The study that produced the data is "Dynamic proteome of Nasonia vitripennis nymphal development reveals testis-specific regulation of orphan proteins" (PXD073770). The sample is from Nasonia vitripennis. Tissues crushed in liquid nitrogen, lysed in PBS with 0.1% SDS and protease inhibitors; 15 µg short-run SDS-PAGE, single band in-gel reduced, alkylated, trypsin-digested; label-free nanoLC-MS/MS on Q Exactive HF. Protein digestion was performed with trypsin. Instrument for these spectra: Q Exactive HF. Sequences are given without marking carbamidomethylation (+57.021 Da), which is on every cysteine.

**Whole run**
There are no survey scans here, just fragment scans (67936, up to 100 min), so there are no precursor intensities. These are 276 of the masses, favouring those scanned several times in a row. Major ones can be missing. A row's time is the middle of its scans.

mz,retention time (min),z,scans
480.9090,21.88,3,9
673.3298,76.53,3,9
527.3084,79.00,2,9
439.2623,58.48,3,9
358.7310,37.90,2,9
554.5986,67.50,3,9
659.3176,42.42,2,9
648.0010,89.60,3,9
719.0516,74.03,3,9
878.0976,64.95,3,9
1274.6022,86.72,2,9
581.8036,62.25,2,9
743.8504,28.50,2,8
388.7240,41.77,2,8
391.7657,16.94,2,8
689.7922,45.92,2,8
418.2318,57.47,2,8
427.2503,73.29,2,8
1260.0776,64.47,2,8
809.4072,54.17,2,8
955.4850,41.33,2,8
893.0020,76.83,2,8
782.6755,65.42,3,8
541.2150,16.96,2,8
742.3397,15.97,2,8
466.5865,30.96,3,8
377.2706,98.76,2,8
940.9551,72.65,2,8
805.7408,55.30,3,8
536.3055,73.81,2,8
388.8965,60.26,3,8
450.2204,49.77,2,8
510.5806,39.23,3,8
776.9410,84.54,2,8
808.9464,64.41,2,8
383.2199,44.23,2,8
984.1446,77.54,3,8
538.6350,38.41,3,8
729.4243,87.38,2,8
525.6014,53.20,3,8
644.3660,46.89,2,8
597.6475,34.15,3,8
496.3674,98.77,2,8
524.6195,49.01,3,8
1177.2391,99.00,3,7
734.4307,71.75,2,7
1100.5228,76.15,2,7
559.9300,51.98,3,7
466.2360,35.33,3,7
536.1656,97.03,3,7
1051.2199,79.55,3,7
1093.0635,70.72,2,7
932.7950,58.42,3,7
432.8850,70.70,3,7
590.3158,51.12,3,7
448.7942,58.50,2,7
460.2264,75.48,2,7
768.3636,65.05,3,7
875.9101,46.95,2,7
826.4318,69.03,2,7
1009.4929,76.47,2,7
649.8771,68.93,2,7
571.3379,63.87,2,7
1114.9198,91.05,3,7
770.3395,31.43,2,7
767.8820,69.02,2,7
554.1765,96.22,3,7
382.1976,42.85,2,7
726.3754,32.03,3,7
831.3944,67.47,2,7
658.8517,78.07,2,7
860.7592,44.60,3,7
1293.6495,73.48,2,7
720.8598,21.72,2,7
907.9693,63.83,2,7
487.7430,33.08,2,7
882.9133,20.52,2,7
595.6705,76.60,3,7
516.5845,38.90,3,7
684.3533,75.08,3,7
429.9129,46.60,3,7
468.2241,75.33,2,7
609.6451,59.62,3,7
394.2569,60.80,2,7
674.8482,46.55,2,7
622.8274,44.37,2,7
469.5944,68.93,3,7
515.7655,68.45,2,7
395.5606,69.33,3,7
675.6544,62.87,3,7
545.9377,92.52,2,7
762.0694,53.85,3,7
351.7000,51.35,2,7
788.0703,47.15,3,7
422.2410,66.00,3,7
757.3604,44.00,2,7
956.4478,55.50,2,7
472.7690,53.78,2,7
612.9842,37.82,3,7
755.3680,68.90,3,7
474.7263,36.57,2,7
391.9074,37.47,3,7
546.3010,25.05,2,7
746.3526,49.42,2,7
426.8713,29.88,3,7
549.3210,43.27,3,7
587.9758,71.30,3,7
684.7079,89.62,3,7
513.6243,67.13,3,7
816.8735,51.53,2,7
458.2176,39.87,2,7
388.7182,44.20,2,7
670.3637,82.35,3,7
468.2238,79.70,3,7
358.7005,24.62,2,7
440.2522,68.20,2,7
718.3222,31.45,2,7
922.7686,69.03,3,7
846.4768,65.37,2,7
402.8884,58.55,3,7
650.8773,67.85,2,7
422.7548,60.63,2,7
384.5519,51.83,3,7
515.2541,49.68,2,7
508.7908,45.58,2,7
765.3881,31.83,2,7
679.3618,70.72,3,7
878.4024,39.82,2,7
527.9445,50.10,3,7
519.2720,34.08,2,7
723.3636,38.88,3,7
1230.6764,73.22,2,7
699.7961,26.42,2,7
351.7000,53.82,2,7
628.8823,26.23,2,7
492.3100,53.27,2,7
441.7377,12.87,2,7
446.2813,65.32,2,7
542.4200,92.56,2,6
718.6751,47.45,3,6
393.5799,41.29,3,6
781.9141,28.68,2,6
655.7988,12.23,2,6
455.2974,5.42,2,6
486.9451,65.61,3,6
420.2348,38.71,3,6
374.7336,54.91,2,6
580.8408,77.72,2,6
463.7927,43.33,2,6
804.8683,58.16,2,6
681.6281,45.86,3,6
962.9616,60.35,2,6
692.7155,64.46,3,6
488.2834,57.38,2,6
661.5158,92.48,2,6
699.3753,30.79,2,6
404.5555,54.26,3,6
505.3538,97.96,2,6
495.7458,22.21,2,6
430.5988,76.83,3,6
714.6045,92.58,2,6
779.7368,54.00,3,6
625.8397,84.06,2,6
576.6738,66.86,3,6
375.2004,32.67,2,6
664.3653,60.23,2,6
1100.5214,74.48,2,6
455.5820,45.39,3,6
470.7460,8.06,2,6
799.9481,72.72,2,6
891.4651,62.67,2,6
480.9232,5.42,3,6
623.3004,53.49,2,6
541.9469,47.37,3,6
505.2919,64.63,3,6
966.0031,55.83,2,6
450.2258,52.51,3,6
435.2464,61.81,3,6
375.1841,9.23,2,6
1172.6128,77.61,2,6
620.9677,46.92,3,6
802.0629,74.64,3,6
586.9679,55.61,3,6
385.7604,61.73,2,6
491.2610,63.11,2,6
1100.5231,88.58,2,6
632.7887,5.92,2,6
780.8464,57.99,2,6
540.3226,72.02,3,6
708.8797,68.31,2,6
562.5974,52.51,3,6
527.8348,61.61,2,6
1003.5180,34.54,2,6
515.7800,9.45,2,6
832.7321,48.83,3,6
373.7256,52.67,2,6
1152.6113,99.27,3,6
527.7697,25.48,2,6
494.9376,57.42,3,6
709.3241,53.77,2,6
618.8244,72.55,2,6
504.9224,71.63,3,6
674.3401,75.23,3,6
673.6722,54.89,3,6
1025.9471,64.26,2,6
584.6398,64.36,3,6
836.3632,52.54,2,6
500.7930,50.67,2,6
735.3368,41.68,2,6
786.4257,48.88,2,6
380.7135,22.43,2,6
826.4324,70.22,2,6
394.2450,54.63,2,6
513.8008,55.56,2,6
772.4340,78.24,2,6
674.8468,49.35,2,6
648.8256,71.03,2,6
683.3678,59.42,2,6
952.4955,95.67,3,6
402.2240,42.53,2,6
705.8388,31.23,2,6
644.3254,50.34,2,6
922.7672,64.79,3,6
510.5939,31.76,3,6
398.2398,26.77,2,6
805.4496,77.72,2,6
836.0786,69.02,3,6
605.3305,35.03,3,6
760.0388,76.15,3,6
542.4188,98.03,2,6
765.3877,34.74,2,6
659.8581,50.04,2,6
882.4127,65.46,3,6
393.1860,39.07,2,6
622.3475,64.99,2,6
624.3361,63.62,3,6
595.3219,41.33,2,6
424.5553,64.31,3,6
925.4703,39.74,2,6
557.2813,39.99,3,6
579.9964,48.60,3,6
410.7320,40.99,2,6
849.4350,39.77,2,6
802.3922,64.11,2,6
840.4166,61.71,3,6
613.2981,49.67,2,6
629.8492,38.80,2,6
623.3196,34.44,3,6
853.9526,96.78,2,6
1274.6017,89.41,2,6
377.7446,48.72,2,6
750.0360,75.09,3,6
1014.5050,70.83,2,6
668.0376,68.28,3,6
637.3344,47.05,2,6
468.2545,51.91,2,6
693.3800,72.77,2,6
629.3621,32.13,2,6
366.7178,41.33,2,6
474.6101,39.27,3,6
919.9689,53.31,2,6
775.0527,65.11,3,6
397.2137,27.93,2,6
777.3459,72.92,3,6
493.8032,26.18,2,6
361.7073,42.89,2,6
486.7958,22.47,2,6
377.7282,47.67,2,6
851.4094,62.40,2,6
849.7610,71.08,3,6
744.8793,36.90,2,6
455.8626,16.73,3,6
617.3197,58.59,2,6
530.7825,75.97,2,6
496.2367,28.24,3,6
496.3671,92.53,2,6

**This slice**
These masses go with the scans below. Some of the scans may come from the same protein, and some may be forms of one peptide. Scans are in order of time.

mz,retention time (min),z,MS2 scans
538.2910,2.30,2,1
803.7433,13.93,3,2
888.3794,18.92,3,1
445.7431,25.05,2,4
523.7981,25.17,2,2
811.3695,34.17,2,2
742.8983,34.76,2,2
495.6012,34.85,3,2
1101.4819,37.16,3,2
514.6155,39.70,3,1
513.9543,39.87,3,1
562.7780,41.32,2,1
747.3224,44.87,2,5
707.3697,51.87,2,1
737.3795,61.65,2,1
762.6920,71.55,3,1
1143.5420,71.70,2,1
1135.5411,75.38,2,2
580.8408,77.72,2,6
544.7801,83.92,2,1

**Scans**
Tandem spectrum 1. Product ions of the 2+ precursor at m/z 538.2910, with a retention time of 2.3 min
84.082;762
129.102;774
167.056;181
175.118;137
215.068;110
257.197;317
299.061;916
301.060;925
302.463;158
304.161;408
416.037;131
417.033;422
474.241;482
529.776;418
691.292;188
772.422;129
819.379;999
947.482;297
Sequence: KEEKVASER
Est. probability: 0.90
Protein: Uncharacterized protein (100115797, A0A7M7H5R5)
Annotation: 175.118 is y1 | 304.161 is y2 | 947.482 is y8 | 474.241 is y8 2+ | 772.422 is b7 | 529.776 is precursor-NH3 2+ | 84.082 is K-NH3 immonium

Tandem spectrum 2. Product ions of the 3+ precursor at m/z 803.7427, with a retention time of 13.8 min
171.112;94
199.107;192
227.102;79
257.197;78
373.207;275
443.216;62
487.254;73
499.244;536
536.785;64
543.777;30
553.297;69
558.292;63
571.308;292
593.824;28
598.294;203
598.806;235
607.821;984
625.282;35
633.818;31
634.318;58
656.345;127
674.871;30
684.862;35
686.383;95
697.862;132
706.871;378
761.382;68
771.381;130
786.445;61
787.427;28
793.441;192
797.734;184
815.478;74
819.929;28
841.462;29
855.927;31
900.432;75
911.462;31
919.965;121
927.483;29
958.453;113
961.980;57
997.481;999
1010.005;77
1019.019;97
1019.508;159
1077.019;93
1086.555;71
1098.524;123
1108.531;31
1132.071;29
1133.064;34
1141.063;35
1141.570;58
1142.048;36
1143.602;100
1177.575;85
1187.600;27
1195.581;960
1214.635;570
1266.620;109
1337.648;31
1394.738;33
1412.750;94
Sequence: no reliable match

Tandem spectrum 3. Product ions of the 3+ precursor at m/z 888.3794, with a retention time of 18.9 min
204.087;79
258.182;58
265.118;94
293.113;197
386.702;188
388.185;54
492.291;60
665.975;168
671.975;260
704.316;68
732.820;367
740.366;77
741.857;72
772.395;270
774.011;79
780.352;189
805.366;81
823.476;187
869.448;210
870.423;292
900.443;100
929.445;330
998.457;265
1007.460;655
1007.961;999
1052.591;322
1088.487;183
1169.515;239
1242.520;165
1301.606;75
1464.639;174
Sequence: no reliable match

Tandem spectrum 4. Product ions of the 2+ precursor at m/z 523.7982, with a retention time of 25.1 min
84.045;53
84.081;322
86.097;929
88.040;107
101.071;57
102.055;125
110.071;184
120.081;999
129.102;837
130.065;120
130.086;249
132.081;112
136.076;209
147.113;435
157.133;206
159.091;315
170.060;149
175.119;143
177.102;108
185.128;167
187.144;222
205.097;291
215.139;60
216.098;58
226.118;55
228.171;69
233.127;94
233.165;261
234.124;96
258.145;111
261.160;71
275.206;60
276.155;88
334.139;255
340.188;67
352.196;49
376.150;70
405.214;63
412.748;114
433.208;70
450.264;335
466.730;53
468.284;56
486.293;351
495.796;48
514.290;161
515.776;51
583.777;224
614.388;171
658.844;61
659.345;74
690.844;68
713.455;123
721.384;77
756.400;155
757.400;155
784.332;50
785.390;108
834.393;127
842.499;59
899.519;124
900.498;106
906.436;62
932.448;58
Sequence: FGEVKPIEK
Est. probability: 0.99
Protein: SAP domain-containing protein (100114158, A0A7M7G652)
Annotation: 147.113 is y1 | 276.155 is y2 | 486.293 is y4 | 614.388 is y5 | 713.455 is y6 | 842.499 is y7 | 899.519 is y8 | 450.264 is y8 2+ | 205.097 is b2 | 334.139 is b3 | 433.208 is b4 | 129.102 is y1-H2O | 130.086 is y1-NH3 | 258.145 is y2-H2O | 468.284 is y4-H2O | 412.748 is y7-H2O 2+ | 177.102 is a2 | 405.214 is a4 | 228.171 is int(VK) | 340.188 is int(PIE) | 84.045 is E-H2O immonium | 84.081 is K-NH3 immonium | 86.097 is L/I immonium | 102.055 is E immonium | 120.081 is F immonium

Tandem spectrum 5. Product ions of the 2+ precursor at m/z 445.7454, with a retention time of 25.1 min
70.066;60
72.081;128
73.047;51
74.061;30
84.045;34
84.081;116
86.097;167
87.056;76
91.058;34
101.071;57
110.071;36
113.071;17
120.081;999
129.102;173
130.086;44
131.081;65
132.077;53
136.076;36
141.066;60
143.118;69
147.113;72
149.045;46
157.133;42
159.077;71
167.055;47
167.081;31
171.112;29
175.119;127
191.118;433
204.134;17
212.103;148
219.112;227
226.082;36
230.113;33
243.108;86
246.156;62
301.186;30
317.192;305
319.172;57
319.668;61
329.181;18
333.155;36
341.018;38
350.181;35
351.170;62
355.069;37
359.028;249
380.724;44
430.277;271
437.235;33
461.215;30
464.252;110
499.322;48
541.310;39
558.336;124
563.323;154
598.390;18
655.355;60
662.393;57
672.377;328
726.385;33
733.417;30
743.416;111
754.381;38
Sequence: FANQIAAR
Est. probability: 0.99
Protein: NADH dehydrogenase [ubiquinone] 1 alpha subcomplex subunit 7 (A0A7M7PZ20)
Annotation: 175.119 is y1 | 246.156 is y2 | 317.192 is y3 | 430.277 is y4 | 558.336 is y5 | 672.377 is y6 | 743.416 is y7 | 219.112 is b2 | 333.155 is b3 | 461.215 is b4 | 541.310 is y5-NH3 | 655.355 is y6-NH3 | 726.385 is y7-NH3 | 191.118 is a2 | 437.235 is precursor-NH3 2+ | 243.108 is int(NQ) | 84.045 is Q-NH3 immonium | 86.097 is L/I immonium | 87.056 is N immonium | 101.071 is Q immonium | 120.081 is F immonium
Another precursor seems to contribute: GTAVVLM(ox)GK [z=2] - 147.113 is y1 | 159.077 is b2 | 204.134 is y2 | 230.113 is b3 | 329.181 is b4 | 351.170 is y3 | 464.252 is y4 | 563.323 is y5 | 662.393 is y6

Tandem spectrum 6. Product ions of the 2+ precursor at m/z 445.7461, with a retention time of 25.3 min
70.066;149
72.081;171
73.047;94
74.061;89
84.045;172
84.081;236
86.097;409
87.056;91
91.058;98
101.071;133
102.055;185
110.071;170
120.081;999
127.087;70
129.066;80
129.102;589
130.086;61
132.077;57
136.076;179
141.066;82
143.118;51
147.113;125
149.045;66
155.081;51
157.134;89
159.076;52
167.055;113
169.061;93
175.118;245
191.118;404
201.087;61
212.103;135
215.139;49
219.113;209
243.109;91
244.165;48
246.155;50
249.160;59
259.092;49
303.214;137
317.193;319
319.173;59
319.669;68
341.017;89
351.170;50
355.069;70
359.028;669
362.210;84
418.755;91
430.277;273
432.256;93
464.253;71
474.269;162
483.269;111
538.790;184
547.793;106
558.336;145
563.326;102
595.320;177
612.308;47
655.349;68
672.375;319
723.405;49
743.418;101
The same precursor as scan 5 and at about the same time. Recurring here: scan 5's b2, y1, y2, y3, y4, y5, y6 and y7.
Sequence: FANQIAAR
Est. probability: 0.99
Protein: NADH dehydrogenase [ubiquinone] 1 alpha subcomplex subunit 7 (A0A7M7PZ20)
Annotation: 175.118 is y1 | 246.155 is y2 | 317.193 is y3 | 430.277 is y4 | 558.336 is y5 | 672.375 is y6 | 743.418 is y7 | 219.113 is b2 | 655.349 is y6-NH3 | 191.118 is a2 | 84.045 is Q-NH3 immonium | 86.097 is L/I immonium | 87.056 is N immonium | 101.071 is Q immonium | 120.081 is F immonium

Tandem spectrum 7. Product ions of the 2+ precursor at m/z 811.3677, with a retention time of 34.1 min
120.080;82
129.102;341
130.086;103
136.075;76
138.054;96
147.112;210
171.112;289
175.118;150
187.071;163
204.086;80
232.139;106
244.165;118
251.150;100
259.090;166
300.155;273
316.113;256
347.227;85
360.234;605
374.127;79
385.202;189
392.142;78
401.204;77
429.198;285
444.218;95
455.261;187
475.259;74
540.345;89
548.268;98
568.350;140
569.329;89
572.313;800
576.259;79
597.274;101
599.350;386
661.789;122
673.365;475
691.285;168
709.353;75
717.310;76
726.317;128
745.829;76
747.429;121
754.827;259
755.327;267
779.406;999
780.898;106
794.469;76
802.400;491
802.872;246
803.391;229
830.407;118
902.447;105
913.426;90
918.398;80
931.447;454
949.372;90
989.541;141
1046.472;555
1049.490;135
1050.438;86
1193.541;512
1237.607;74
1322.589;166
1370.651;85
Sequence: LGEEFDEETPDGRK
Est. probability: 0.99
Protein: Fatty acid-binding protein, muscle (100120312, A0A7M7G8K8)
Annotation: 147.112 is y1 | 360.234 is y3 | 475.259 is y4 | 572.313 is y5 | 673.365 is y6 | 802.400 is y7 | 931.447 is y8 | 1046.472 is y9 | 1193.541 is y10 | 597.274 is y10 2+ | 1322.589 is y11 | 661.789 is y11 2+ | 726.317 is y12 2+ | 754.827 is y13 2+ | 171.112 is b2 | 300.155 is b3 | 429.198 is b4 | 576.259 is b5 | 691.285 is b6 | 949.372 is b8 | 129.102 is y1-H2O | 130.086 is y1-NH3 | 913.426 is y8-H2O | 717.310 is y12-H2O 2+ | 745.829 is y13-H2O 2+ | 401.204 is a4 | 548.268 is a5 | 187.071 is int(GE) | 259.090 is int(EE) | 316.113 is int(GEE) | 392.142 is int(EFD) | 120.080 is F immonium | 755.327 is y13 2+ 13C

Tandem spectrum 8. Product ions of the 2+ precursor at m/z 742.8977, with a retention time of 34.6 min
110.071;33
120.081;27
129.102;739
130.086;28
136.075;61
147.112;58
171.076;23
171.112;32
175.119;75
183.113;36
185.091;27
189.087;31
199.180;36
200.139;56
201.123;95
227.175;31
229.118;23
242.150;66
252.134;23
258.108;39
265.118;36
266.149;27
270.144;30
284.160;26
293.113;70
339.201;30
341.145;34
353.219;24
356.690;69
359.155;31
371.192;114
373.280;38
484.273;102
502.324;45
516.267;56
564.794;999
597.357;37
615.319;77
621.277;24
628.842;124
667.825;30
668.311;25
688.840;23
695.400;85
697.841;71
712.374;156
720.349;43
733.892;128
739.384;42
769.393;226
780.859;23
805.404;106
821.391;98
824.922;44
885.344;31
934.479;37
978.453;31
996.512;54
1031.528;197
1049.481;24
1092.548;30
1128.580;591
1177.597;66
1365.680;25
Sequence: EVKPPITVCTANR
Est. probability: 0.99
Protein: NADH dehydrogenase [ubiquinone] 1 alpha subcomplex subunit 7 (A0A7M7PZ20)
Annotation: 175.119 is y1 | 621.277 is y5 | 720.349 is y6 | 821.391 is y7 | 934.479 is y8 | 1031.528 is y9 | 516.267 is y9 2+ | 1128.580 is y10 | 564.794 is y10 2+ | 628.842 is y11 2+ | 229.118 is b2 | 339.201 is b3-H2O | 201.123 is a2 | 733.892 is precursor-H2O 2+

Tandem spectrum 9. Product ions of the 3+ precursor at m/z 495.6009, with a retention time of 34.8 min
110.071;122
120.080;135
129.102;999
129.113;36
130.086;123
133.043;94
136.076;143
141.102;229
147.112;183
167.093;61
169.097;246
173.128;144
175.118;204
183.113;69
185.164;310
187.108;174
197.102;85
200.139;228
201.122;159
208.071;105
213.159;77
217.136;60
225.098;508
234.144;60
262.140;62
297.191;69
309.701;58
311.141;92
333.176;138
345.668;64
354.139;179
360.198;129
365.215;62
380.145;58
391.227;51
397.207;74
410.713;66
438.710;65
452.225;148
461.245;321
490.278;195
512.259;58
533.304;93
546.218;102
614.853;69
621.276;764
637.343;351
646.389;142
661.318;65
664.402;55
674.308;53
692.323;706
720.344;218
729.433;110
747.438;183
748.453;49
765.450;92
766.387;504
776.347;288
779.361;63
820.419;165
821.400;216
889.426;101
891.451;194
The same neutral mass as scan 8, at another charge and at about the same time. Shared peaks include that scan's y1, y5, y6 and y7.
Sequence: EVKPPITVCTANR
Est. probability: 0.99
Protein: NADH dehydrogenase [ubiquinone] 1 alpha subcomplex subunit 7 (A0A7M7PZ20)
Annotation: 175.118 is y1 | 360.198 is y3 | 461.245 is y4 | 621.276 is y5 | 311.141 is y5 2+ | 720.344 is y6 | 821.400 is y7 | 664.402 is b6 | 765.450 is b7 | 533.304 is b5-H2O | 646.389 is b6-H2O | 747.438 is b7-H2O | 201.122 is a2 | 129.113 is R immonium | 133.043 is C(cam) immonium

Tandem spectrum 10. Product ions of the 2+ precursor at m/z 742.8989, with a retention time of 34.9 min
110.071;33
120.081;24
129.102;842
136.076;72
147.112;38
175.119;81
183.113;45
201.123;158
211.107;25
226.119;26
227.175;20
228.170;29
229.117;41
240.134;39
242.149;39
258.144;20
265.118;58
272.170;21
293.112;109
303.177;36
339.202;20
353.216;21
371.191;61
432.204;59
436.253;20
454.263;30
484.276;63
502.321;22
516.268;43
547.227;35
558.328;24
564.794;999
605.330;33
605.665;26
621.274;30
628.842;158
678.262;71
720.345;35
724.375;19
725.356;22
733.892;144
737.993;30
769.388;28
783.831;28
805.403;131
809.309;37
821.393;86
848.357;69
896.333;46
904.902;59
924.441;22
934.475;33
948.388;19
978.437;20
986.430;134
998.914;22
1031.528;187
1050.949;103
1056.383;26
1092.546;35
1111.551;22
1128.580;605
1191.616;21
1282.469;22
The same neutral mass as scan 9, in a different charge state and at about the same time. Shared peaks include scan 9's y1, y5, y6 and y7.
Sequence: EVKPPITVCTANR
Est. probability: 0.99
Protein: NADH dehydrogenase [ubiquinone] 1 alpha subcomplex subunit 7 (A0A7M7PZ20)
Annotation: 175.119 is y1 | 621.274 is y5 | 720.345 is y6 | 821.393 is y7 | 934.475 is y8 | 1031.528 is y9 | 516.268 is y9 2+ | 1128.580 is y10 | 564.794 is y10 2+ | 628.842 is y11 2+ | 229.117 is b2 | 454.263 is b4 | 1111.551 is y10-NH3 | 211.107 is b2-H2O | 339.202 is b3-H2O | 436.253 is b4-H2O | 201.123 is a2 | 733.892 is precursor-H2O 2+ | 228.170 is int(VK)

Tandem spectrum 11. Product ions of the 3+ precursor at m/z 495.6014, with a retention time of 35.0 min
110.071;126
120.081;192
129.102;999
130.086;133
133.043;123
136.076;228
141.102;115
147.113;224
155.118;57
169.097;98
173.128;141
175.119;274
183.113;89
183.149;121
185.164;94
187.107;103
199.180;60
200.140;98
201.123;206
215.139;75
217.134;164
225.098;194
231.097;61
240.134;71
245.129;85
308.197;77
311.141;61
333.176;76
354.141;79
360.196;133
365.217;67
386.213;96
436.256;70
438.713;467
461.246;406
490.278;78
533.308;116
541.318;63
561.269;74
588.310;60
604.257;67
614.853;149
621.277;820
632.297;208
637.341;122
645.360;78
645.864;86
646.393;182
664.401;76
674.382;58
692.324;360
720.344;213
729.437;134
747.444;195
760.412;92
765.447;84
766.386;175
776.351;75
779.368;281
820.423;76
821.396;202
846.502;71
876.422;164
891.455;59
The same neutral mass as scan 10, in a different charge state and at about the same time. The peaks in common include scan 10's y1, y5, y6 and y7.
Sequence: EVKPPITVCTANR
Est. probability: 0.99
Protein: NADH dehydrogenase [ubiquinone] 1 alpha subcomplex subunit 7 (A0A7M7PZ20)
Annotation: 175.119 is y1 | 360.196 is y3 | 461.246 is y4 | 621.277 is y5 | 311.141 is y5 2+ | 720.344 is y6 | 821.396 is y7 | 664.401 is b6 | 765.447 is b7 | 604.257 is y5-NH3 | 436.256 is b4-H2O | 533.308 is b5-H2O | 646.393 is b6-H2O | 747.444 is b7-H2O | 846.502 is b8-H2O | 201.123 is a2 | 308.197 is int(PPI) | 133.043 is C(cam) immonium

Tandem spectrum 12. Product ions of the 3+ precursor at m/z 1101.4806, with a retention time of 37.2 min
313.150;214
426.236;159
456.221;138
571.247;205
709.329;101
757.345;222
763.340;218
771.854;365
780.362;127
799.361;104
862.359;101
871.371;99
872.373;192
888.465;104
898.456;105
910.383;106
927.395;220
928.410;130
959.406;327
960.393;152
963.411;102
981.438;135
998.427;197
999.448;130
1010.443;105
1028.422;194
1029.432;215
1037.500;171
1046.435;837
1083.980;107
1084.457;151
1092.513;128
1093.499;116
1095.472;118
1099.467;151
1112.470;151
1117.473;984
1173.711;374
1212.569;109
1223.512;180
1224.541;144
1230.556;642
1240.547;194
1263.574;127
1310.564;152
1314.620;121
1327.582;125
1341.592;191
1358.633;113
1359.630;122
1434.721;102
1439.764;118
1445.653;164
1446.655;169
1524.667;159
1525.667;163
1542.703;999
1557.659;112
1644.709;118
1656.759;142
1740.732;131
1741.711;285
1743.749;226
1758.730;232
Sequence: none found

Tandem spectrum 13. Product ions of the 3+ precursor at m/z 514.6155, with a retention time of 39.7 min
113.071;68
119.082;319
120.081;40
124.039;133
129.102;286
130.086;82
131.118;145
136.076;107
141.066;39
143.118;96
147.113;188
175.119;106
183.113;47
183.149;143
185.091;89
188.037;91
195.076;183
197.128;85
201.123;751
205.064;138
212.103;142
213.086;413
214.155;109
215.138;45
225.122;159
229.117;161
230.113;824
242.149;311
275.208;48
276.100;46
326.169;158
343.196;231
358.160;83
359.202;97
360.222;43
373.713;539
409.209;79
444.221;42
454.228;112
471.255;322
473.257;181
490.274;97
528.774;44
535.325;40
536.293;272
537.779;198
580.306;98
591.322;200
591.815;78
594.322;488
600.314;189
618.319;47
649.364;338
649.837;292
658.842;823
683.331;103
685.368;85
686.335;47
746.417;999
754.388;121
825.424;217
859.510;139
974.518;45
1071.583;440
Sequence: TQLQPDLPGGPYKK
Est. probability: 0.99
Protein: NADH dehydrogenase [ubiquinone] 1 alpha subcomplex subunit 7 (A0A7M7PZ20)
Annotation: 147.113 is y1 | 275.208 is y2 | 535.325 is y4 | 649.364 is y6 | 746.417 is y7 | 373.713 is y7 2+ | 859.510 is y8 | 974.518 is y9 | 1071.583 is y10 | 536.293 is y10 2+ | 600.314 is y11 2+ | 230.113 is b2 | 343.196 is b3 | 471.255 is b4 | 683.331 is b6 | 129.102 is y1-H2O | 130.086 is y1-NH3 | 591.322 is y11-H2O 2+ | 591.815 is y11-NH3 2+ | 212.103 is b2-H2O | 213.086 is b2-NH3 | 326.169 is b3-NH3 | 454.228 is b4-NH3 | 201.123 is int(DL-CO) | 214.155 is int(QL-CO) | 229.117 is int(DL) | 242.149 is int(QL) | 136.076 is Y immonium

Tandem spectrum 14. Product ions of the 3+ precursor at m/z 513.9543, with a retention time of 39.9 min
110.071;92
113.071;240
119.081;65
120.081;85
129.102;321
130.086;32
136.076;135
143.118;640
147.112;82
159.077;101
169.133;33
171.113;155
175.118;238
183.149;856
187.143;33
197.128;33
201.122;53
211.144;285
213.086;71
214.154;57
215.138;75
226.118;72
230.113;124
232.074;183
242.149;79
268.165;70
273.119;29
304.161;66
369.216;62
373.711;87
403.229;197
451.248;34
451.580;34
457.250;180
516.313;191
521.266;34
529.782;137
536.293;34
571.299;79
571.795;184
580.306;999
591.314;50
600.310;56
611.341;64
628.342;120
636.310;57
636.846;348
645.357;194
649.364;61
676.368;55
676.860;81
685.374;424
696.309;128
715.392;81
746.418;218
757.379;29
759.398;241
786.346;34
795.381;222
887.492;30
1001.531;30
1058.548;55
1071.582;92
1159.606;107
Sequence: GLPITGNKNELVER
Est. probability: 0.99
Protein: SAP domain-containing protein (100114158, A0A7M7G652)
Annotation: 175.118 is y1 | 304.161 is y2 | 403.229 is y3 | 516.313 is y4 | 645.357 is y5 | 759.398 is y6 | 887.492 is y7 | 1001.531 is y8 | 1058.548 is y9 | 529.782 is y9 2+ | 1159.606 is y10 | 580.306 is y10 2+ | 636.846 is y11 2+ | 685.374 is y12 2+ | 457.250 is y12 3+ | 171.113 is b2 | 268.165 is b3 | 521.266 is y9-NH3 2+ | 571.299 is y10-H2O 2+ | 571.795 is y10-NH3 2+ | 676.368 is y12-H2O 2+ | 676.860 is y12-NH3 2+ | 143.118 is a2 | 159.077 is int(TG) | 183.149 is int(LP-CO) | 187.143 is int(IT-CO) | 197.128 is int(IT-H2O) | 211.144 is int(LP) | 215.138 is int(IT) | 273.119 is int(TGN)

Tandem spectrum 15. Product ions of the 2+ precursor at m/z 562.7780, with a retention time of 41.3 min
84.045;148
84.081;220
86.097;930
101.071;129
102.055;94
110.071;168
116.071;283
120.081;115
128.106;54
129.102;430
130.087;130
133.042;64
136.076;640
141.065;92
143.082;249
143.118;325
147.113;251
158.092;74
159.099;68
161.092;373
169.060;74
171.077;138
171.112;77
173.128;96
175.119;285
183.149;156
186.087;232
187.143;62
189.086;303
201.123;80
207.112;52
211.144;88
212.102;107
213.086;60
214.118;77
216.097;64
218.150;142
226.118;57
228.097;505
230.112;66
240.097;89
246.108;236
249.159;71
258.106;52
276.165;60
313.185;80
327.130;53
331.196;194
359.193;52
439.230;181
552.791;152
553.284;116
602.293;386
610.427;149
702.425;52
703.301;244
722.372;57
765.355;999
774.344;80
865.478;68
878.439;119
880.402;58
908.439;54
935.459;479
Sequence: STGIYYYTR at M+1
Est. probability: 0.99
Protein: NADH dehydrogenase [ubiquinone] 1 alpha subcomplex subunit 7 (A0A7M7PZ20)
Annotation: 175.119 is y1 | 276.165 is y2 | 439.230 is y3 | 602.293 is y4 | 765.355 is y5 | 878.439 is y6 | 935.459 is y7 | 189.086 is b2 | 246.108 is b3 | 359.193 is b4 | 158.092 is y1-NH3 | 171.077 is b2-H2O | 228.097 is b3-H2O | 161.092 is a2 | 331.196 is a4 | 143.118 is int(GI-CO) | 171.112 is int(GI) | 86.097 is L/I immonium | 136.076 is Y immonium

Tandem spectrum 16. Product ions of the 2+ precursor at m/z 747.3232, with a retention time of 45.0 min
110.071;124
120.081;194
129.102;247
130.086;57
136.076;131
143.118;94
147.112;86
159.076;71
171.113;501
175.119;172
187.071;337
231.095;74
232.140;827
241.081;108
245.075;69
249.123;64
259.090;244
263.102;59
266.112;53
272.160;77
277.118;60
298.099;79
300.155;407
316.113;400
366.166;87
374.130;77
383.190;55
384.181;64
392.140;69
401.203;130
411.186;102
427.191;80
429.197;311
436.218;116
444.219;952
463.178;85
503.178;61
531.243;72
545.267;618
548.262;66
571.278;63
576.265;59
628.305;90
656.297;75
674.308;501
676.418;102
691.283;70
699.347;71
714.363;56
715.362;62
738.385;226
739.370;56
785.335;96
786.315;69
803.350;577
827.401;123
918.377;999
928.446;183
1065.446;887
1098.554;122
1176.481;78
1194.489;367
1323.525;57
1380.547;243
Compared with scan 7, the neutral mass is about 128.09 Da lighter. Shared peaks include that scan's b2, b3, b4 and b5. Shifted by that mass: scan 7's y3 to 232.140 (y2 here), y5 to 444.219 (y4 here), y6 to 545.267 (y5 here), y7 to 674.308 (y6 here), y8 to 803.350 (y7 here).
Sequence: LGEEFDEETPDGR
Est. probability: 0.99
Protein: Fatty acid-binding protein, muscle (100120312, A0A7M7G8K8)
Annotation: 175.119 is y1 | 232.140 is y2 | 444.219 is y4 | 545.267 is y5 | 674.308 is y6 | 803.350 is y7 | 918.377 is y8 | 1065.446 is y9 | 1194.489 is y10 | 1323.525 is y11 | 1380.547 is y12 | 171.113 is b2 | 300.155 is b3 | 429.197 is b4 | 576.265 is b5 | 427.191 is y4-NH3 | 656.297 is y6-H2O | 785.335 is y7-H2O | 1176.481 is y10-H2O | 411.186 is b4-H2O | 143.118 is a2 | 272.160 is a3 | 401.203 is a4 | 159.076 is int(GE-CO) | 187.071 is int(GE) | 231.095 is int(ET) | 241.081 is int(EE-H2O) | 245.075 is int(DE) | 249.123 is int(EF-CO) | 259.090 is int(EE) | 263.102 is int(FD) | 277.118 is int(EF) | 316.113 is int(GEE) | 463.178 is int(GEEF) | 120.081 is F immonium

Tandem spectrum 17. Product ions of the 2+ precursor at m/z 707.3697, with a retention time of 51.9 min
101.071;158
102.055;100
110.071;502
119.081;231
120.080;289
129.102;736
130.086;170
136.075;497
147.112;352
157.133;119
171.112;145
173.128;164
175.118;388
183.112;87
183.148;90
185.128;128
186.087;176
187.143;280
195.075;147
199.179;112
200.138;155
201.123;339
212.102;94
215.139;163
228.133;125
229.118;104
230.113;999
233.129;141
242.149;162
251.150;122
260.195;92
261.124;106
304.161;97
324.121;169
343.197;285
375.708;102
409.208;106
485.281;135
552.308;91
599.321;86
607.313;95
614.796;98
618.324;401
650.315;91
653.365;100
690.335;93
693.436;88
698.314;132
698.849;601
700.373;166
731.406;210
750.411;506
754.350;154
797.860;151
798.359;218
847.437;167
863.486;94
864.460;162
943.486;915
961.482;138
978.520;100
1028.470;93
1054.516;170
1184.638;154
Against scan 13, this peptide measures about 128.10 Da lighter. Recurring here: that scan's b2, b3 and y1. Moved by the same mass: that scan's y7 to 618.324 (y6 here), y8 to 731.406 (y7 here), y10 to 943.486 (y9 here).
Sequence: TQLQPDLPGGPYK
Est. probability: 0.99
Protein: NADH dehydrogenase [ubiquinone] 1 alpha subcomplex subunit 7 (A0A7M7PZ20)
Annotation: 147.112 is y1 | 618.324 is y6 | 731.406 is y7 | 943.486 is y9 | 1184.638 is y11 | 230.113 is b2 | 343.197 is b3 | 129.102 is y1-H2O | 130.086 is y1-NH3 | 1054.516 is y10-NH3 | 212.102 is b2-H2O | 101.071 is Q immonium | 136.075 is Y immonium

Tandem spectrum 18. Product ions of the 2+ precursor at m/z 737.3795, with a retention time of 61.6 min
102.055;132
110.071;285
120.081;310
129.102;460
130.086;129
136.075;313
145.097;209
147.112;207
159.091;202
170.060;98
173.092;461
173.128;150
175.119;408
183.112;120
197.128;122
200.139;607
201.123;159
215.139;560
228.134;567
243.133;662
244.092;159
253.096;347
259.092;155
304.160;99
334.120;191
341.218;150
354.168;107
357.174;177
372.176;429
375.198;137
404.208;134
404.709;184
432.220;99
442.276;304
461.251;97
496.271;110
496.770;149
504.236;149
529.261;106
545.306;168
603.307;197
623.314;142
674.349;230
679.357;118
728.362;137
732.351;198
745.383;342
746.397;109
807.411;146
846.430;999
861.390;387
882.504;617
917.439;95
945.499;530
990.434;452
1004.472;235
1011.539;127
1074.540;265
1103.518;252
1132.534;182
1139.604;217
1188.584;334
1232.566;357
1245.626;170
Sequence: TALNEVTAELQER
Est. probability: 0.99
Protein: SAM domain-containing protein (A0A7M7Q8M9)
Annotation: 175.119 is y1 | 304.160 is y2 | 432.220 is y3 | 545.306 is y4 | 674.349 is y5 | 745.383 is y6 | 846.430 is y7 | 945.499 is y8 | 1074.540 is y9 | 1188.584 is y10 | 173.092 is b2 | 529.261 is b5 | 145.097 is a2 | 357.174 is int(LNE) | 102.055 is E immonium
Another precursor seems to contribute: IEELEEEVEAER [z=2] - 243.133 is b2 | 372.176 is b3 | 375.198 is y3 | 603.307 is y5 | 732.351 is y6 | 861.390 is y7 | 990.434 is y8 | 1103.518 is y9 | 1232.566 is y10

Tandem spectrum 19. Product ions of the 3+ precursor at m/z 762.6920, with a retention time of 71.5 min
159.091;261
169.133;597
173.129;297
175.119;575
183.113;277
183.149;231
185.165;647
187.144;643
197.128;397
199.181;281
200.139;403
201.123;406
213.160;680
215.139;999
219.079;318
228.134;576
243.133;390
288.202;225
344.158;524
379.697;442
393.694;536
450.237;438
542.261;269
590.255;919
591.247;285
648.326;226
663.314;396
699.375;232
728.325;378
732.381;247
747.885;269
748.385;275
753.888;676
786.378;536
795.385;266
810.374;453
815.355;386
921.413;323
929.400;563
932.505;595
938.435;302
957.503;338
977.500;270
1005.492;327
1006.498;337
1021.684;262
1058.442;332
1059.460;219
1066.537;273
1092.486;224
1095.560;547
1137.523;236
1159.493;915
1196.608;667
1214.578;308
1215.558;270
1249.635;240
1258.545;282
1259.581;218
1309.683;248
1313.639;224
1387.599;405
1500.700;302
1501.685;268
Sequence: M(ox)AASVNPVIEVTENSGEYTMK
Est. probability: 0.99
Protein: Fatty acid-binding protein, muscle (100120312, A0A7M7G8K8)
Annotation: 542.261 is y4 | 728.325 is y6 | 815.355 is y7 | 929.400 is y8 | 1058.442 is y9 | 1159.493 is y10 | 1258.545 is y11 | 1387.599 is y12 | 1500.700 is y13 | 219.079 is b2 | 590.255 is b6 | 786.378 is b8

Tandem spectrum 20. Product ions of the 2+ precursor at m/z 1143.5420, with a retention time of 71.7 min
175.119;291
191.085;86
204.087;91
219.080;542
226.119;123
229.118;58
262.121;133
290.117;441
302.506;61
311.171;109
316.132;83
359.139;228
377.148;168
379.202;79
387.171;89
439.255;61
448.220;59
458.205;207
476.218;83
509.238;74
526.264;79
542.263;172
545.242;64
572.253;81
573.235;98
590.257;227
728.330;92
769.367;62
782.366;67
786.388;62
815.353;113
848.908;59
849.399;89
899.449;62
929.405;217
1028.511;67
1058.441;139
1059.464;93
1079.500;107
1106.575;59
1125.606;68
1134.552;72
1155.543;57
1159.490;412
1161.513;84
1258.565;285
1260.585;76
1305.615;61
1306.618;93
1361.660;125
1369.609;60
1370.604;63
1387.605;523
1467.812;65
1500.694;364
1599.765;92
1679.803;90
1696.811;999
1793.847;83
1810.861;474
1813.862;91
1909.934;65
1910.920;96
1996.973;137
The same neutral mass as scan 19, at another charge and at about the same time. Shared peaks include scan 19's y6, y7, y8, y9, y10, y11, y12 and y13.
Sequence: M(ox)AASVNPVIEVTENSGEYTMK
Est. probability: 0.90
Protein: Fatty acid-binding protein, muscle (100120312, A0A7M7G8K8)
Annotation: 379.202 is y3 | 542.263 is y4 | 728.330 is y6 | 815.353 is y7 | 929.405 is y8 | 1058.441 is y9 | 1159.490 is y10 | 1258.565 is y11 | 1387.605 is y12 | 1500.694 is y13 | 1599.765 is y14 | 1696.811 is y15 | 848.908 is y15 2+ | 1810.861 is y16 | 1909.934 is y17 | 1996.973 is y18 | 219.080 is b2 | 290.117 is b3 | 377.148 is b4 | 476.218 is b5 | 590.257 is b6 | 786.388 is b8 | 899.449 is b9 | 1028.511 is b10 | 1369.609 is y12-H2O | 1370.604 is y12-NH3 | 1679.803 is y15-NH3 | 1793.847 is y16-NH3 | 226.119 is b3-CH4SO | 359.139 is b4-H2O | 458.205 is b5-H2O | 526.264 is b6-CH4SO | 572.253 is b6-H2O | 573.235 is b6-NH3 | 769.367 is b8-NH3 | 191.085 is a2 | 262.121 is a3 | 448.220 is a5 | 1134.552 is precursor-H2O 2+ | 229.118 is int(EV) | 311.171 is int(VNP) | 439.255 is int(PVIE)

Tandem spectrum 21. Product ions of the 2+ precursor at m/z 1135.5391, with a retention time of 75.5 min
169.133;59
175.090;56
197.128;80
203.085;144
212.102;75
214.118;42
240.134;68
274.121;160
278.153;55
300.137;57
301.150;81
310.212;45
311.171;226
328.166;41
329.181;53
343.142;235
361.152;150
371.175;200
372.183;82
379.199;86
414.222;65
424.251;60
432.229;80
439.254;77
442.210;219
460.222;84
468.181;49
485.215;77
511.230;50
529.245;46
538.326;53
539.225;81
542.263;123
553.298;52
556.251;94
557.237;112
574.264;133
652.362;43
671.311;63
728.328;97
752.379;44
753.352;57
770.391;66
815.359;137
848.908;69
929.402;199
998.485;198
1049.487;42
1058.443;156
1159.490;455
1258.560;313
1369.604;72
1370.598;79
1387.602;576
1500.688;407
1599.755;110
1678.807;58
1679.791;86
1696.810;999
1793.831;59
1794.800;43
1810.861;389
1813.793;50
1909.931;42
Against scan 19, the neutral mass is about 15.99 Da lighter. Recurring here: that scan's y6, y7, y8, y9, y10, y11, y12 and y13. Shifted by that mass: that scan's b2 to 203.085, b6 to 574.264, b8 to 770.391.
Sequence: MAASVNPVIEVTENSGEYTMK
Est. probability: 0.99
Protein: Fatty acid-binding protein, muscle (100120312, A0A7M7G8K8)
Annotation: 278.153 is y2 | 379.199 is y3 | 542.263 is y4 | 728.328 is y6 | 815.359 is y7 | 929.402 is y8 | 1058.443 is y9 | 1159.490 is y10 | 1258.560 is y11 | 1387.602 is y12 | 1500.688 is y13 | 1696.810 is y15 | 848.908 is y15 2+ | 1810.861 is y16 | 1909.931 is y17 | 203.085 is b2 | 274.121 is b3 | 361.152 is b4 | 460.222 is b5 | 574.264 is b6 | 671.311 is b7 | 770.391 is b8 | 1599.755 is b16 | 1369.604 is y12-H2O | 1678.807 is y15-H2O | 1679.791 is y15-NH3 | 1793.831 is y16-NH3 | 343.142 is b4-H2O | 442.210 is b5-H2O | 556.251 is b6-H2O | 557.237 is b6-NH3 | 752.379 is b8-H2O | 753.352 is b8-NH3 | 175.090 is a2 | 432.229 is a5 | 169.133 is int(PV-CO) | 197.128 is int(PV) | 212.102 is int(NP) | 214.118 is int(VN) | 301.150 is int(SVN) | 310.212 is int(PVI) | 311.171 is int(VNP) | 329.181 is int(AASV) | 439.254 is int(PVIE) | 538.326 is int(PVIEV) | 1370.598 is y12-H2O 13C

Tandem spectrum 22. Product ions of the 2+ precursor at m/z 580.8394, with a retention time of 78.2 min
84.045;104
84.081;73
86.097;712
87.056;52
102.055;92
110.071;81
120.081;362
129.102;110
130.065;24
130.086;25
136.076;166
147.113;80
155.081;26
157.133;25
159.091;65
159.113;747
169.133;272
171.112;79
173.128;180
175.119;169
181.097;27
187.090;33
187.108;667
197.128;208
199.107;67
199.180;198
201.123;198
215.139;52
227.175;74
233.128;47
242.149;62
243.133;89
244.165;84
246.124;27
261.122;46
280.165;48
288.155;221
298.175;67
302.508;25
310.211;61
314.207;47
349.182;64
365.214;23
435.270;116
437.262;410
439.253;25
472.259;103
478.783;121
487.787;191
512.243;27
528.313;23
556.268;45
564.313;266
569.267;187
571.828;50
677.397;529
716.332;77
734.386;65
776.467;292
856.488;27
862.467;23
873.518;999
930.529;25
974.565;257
Sequence: SVTPVIEFLR
Est. probability: 0.99
Protein: NADH dehydrogenase [ubiquinone] 1 alpha subcomplex subunit 7 (A0A7M7PZ20)
Annotation: 175.119 is y1 | 435.270 is y3 | 564.313 is y4 | 677.397 is y5 | 776.467 is y6 | 873.518 is y7 | 437.262 is y7 2+ | 974.565 is y8 | 487.787 is y8 2+ | 187.108 is b2 | 288.155 is b3 | 856.488 is y7-NH3 | 478.783 is y8-H2O 2+ | 528.313 is y9-H2O 2+ | 159.113 is a2 | 571.828 is precursor-H2O 2+ | 169.133 is int(PV-CO) | 171.112 is int(TP-CO) | 173.128 is int(VT-CO) | 181.097 is int(TP-H2O) | 197.128 is int(PV) | 199.107 is int(TP) | 201.123 is int(VT) | 215.139 is int(IE-CO) | 243.133 is int(IE) | 280.165 is int(VTP-H2O) | 298.175 is int(VTP) | 310.211 is int(PVI) | 439.253 is int(PVIE) | 84.045 is E-H2O immonium | 86.097 is L/I immonium | 102.055 is E immonium | 120.081 is F immonium

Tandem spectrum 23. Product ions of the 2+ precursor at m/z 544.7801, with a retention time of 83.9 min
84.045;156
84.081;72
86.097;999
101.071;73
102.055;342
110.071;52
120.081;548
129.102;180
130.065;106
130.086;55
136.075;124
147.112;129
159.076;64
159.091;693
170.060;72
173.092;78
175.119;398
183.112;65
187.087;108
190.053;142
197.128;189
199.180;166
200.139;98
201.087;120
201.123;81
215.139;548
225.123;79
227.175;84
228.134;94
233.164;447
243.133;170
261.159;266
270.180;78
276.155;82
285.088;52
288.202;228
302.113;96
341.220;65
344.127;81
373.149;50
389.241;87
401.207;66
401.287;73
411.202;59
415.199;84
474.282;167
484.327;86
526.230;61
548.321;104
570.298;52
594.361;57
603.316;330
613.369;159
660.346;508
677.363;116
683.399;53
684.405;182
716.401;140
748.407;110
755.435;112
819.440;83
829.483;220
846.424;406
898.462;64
Sequence: ELWDAWLR
Est. probability: 0.99
Protein: SAM domain-containing protein (A0A7M7Q8M9)
Annotation: 175.119 is y1 | 288.202 is y2 | 474.282 is y3 | 660.346 is y5 | 846.424 is y6 | 243.133 is b2 | 415.199 is y6-NH3 2+ | 225.123 is b2-H2O | 411.202 is b3-H2O | 526.230 is b4-H2O | 102.055 is a1 | 215.139 is a2 | 302.113 is int(WD) | 373.149 is int(WDA) | 84.045 is E-H2O immonium | 86.097 is L/I immonium | 159.091 is W immonium
Another precursor seems to contribute: QVLLSAAEAAEM(ox)ILR [z=3] - 228.134 is b2 | 341.220 is b3 | 401.287 is y3 | 548.321 is y4 | 677.363 is y5 | 819.440 is y7

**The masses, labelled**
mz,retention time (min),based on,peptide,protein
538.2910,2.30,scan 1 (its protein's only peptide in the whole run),KEEKVASER,Uncharacterized protein (A0A7M7H5R5) (rests on one peptide)
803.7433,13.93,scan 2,not assigned,-
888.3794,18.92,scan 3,not assigned,-
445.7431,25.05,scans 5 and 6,FANQIAAR,NADH dehydrogenase [ubiquinone] 1 alpha subcomplex subunit 7 (A0A7M7PZ20)
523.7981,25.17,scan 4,FGEVKPIEK,SAP domain-containing protein (A0A7M7G652)
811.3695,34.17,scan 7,LGEEFDEETPDGRK,"Fatty acid-binding protein, muscle (A0A7M7G8K8)"
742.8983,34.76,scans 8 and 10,EVKPPITVCTANR,NADH dehydrogenase [ubiquinone] 1 alpha subcomplex subunit 7 (A0A7M7PZ20)
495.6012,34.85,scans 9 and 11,EVKPPITVCTANR,NADH dehydrogenase [ubiquinone] 1 alpha subcomplex subunit 7 (A0A7M7PZ20)
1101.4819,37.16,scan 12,not assigned,-
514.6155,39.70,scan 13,TQLQPDLPGGPYKK,NADH dehydrogenase [ubiquinone] 1 alpha subcomplex subunit 7 (A0A7M7PZ20)
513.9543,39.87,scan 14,GLPITGNKNELVER,SAP domain-containing protein (A0A7M7G652)
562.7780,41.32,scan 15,STGIYYYTR at M+1,NADH dehydrogenase [ubiquinone] 1 alpha subcomplex subunit 7 (A0A7M7PZ20)
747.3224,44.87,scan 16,LGEEFDEETPDGR,"Fatty acid-binding protein, muscle (A0A7M7G8K8)"
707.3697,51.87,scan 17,TQLQPDLPGGPYK,NADH dehydrogenase [ubiquinone] 1 alpha subcomplex subunit 7 (A0A7M7PZ20)
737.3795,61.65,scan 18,TALNEVTAELQER,SAM domain-containing protein (A0A7M7Q8M9)
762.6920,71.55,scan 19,M(ox)AASVNPVIEVTENSGEYTMK,"Fatty acid-binding protein, muscle (A0A7M7G8K8)"
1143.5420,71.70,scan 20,M(ox)AASVNPVIEVTENSGEYTMK,"Fatty acid-binding protein, muscle (A0A7M7G8K8)"
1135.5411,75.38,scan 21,MAASVNPVIEVTENSGEYTMK,"Fatty acid-binding protein, muscle (A0A7M7G8K8)"
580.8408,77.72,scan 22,SVTPVIEFLR,NADH dehydrogenase [ubiquinone] 1 alpha subcomplex subunit 7 (A0A7M7PZ20)
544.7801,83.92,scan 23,ELWDAWLR,SAM domain-containing protein (A0A7M7Q8M9)

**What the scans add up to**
- Scans 4 and 14: 2 peptides of SAP domain-containing protein (100114158, A0A7M7G652). These scans cover residues 29-42 and 237-245 of its 255 residues.
- Scans 5, 6, 8, 9, 10, 11, 13, 15, 17 and 22: 6 peptides of NADH dehydrogenase [ubiquinone] 1 alpha subcomplex subunit 7 (A0A7M7PZ20). These scans cover residues 9-18, 33-63 and 68-80 of its 126 residues.
- Scans 7, 16, 19, 20 and 21: 3 peptides of Fatty acid-binding protein, muscle (100120312, A0A7M7G8K8). These scans cover residues 33-53 and 67-80 of its 132 residues.
- Scans 18 and 23: 2 peptides of SAM domain-containing protein (A0A7M7Q8M9). These scans cover residues 150-157 and 431-443 of its 723 residues.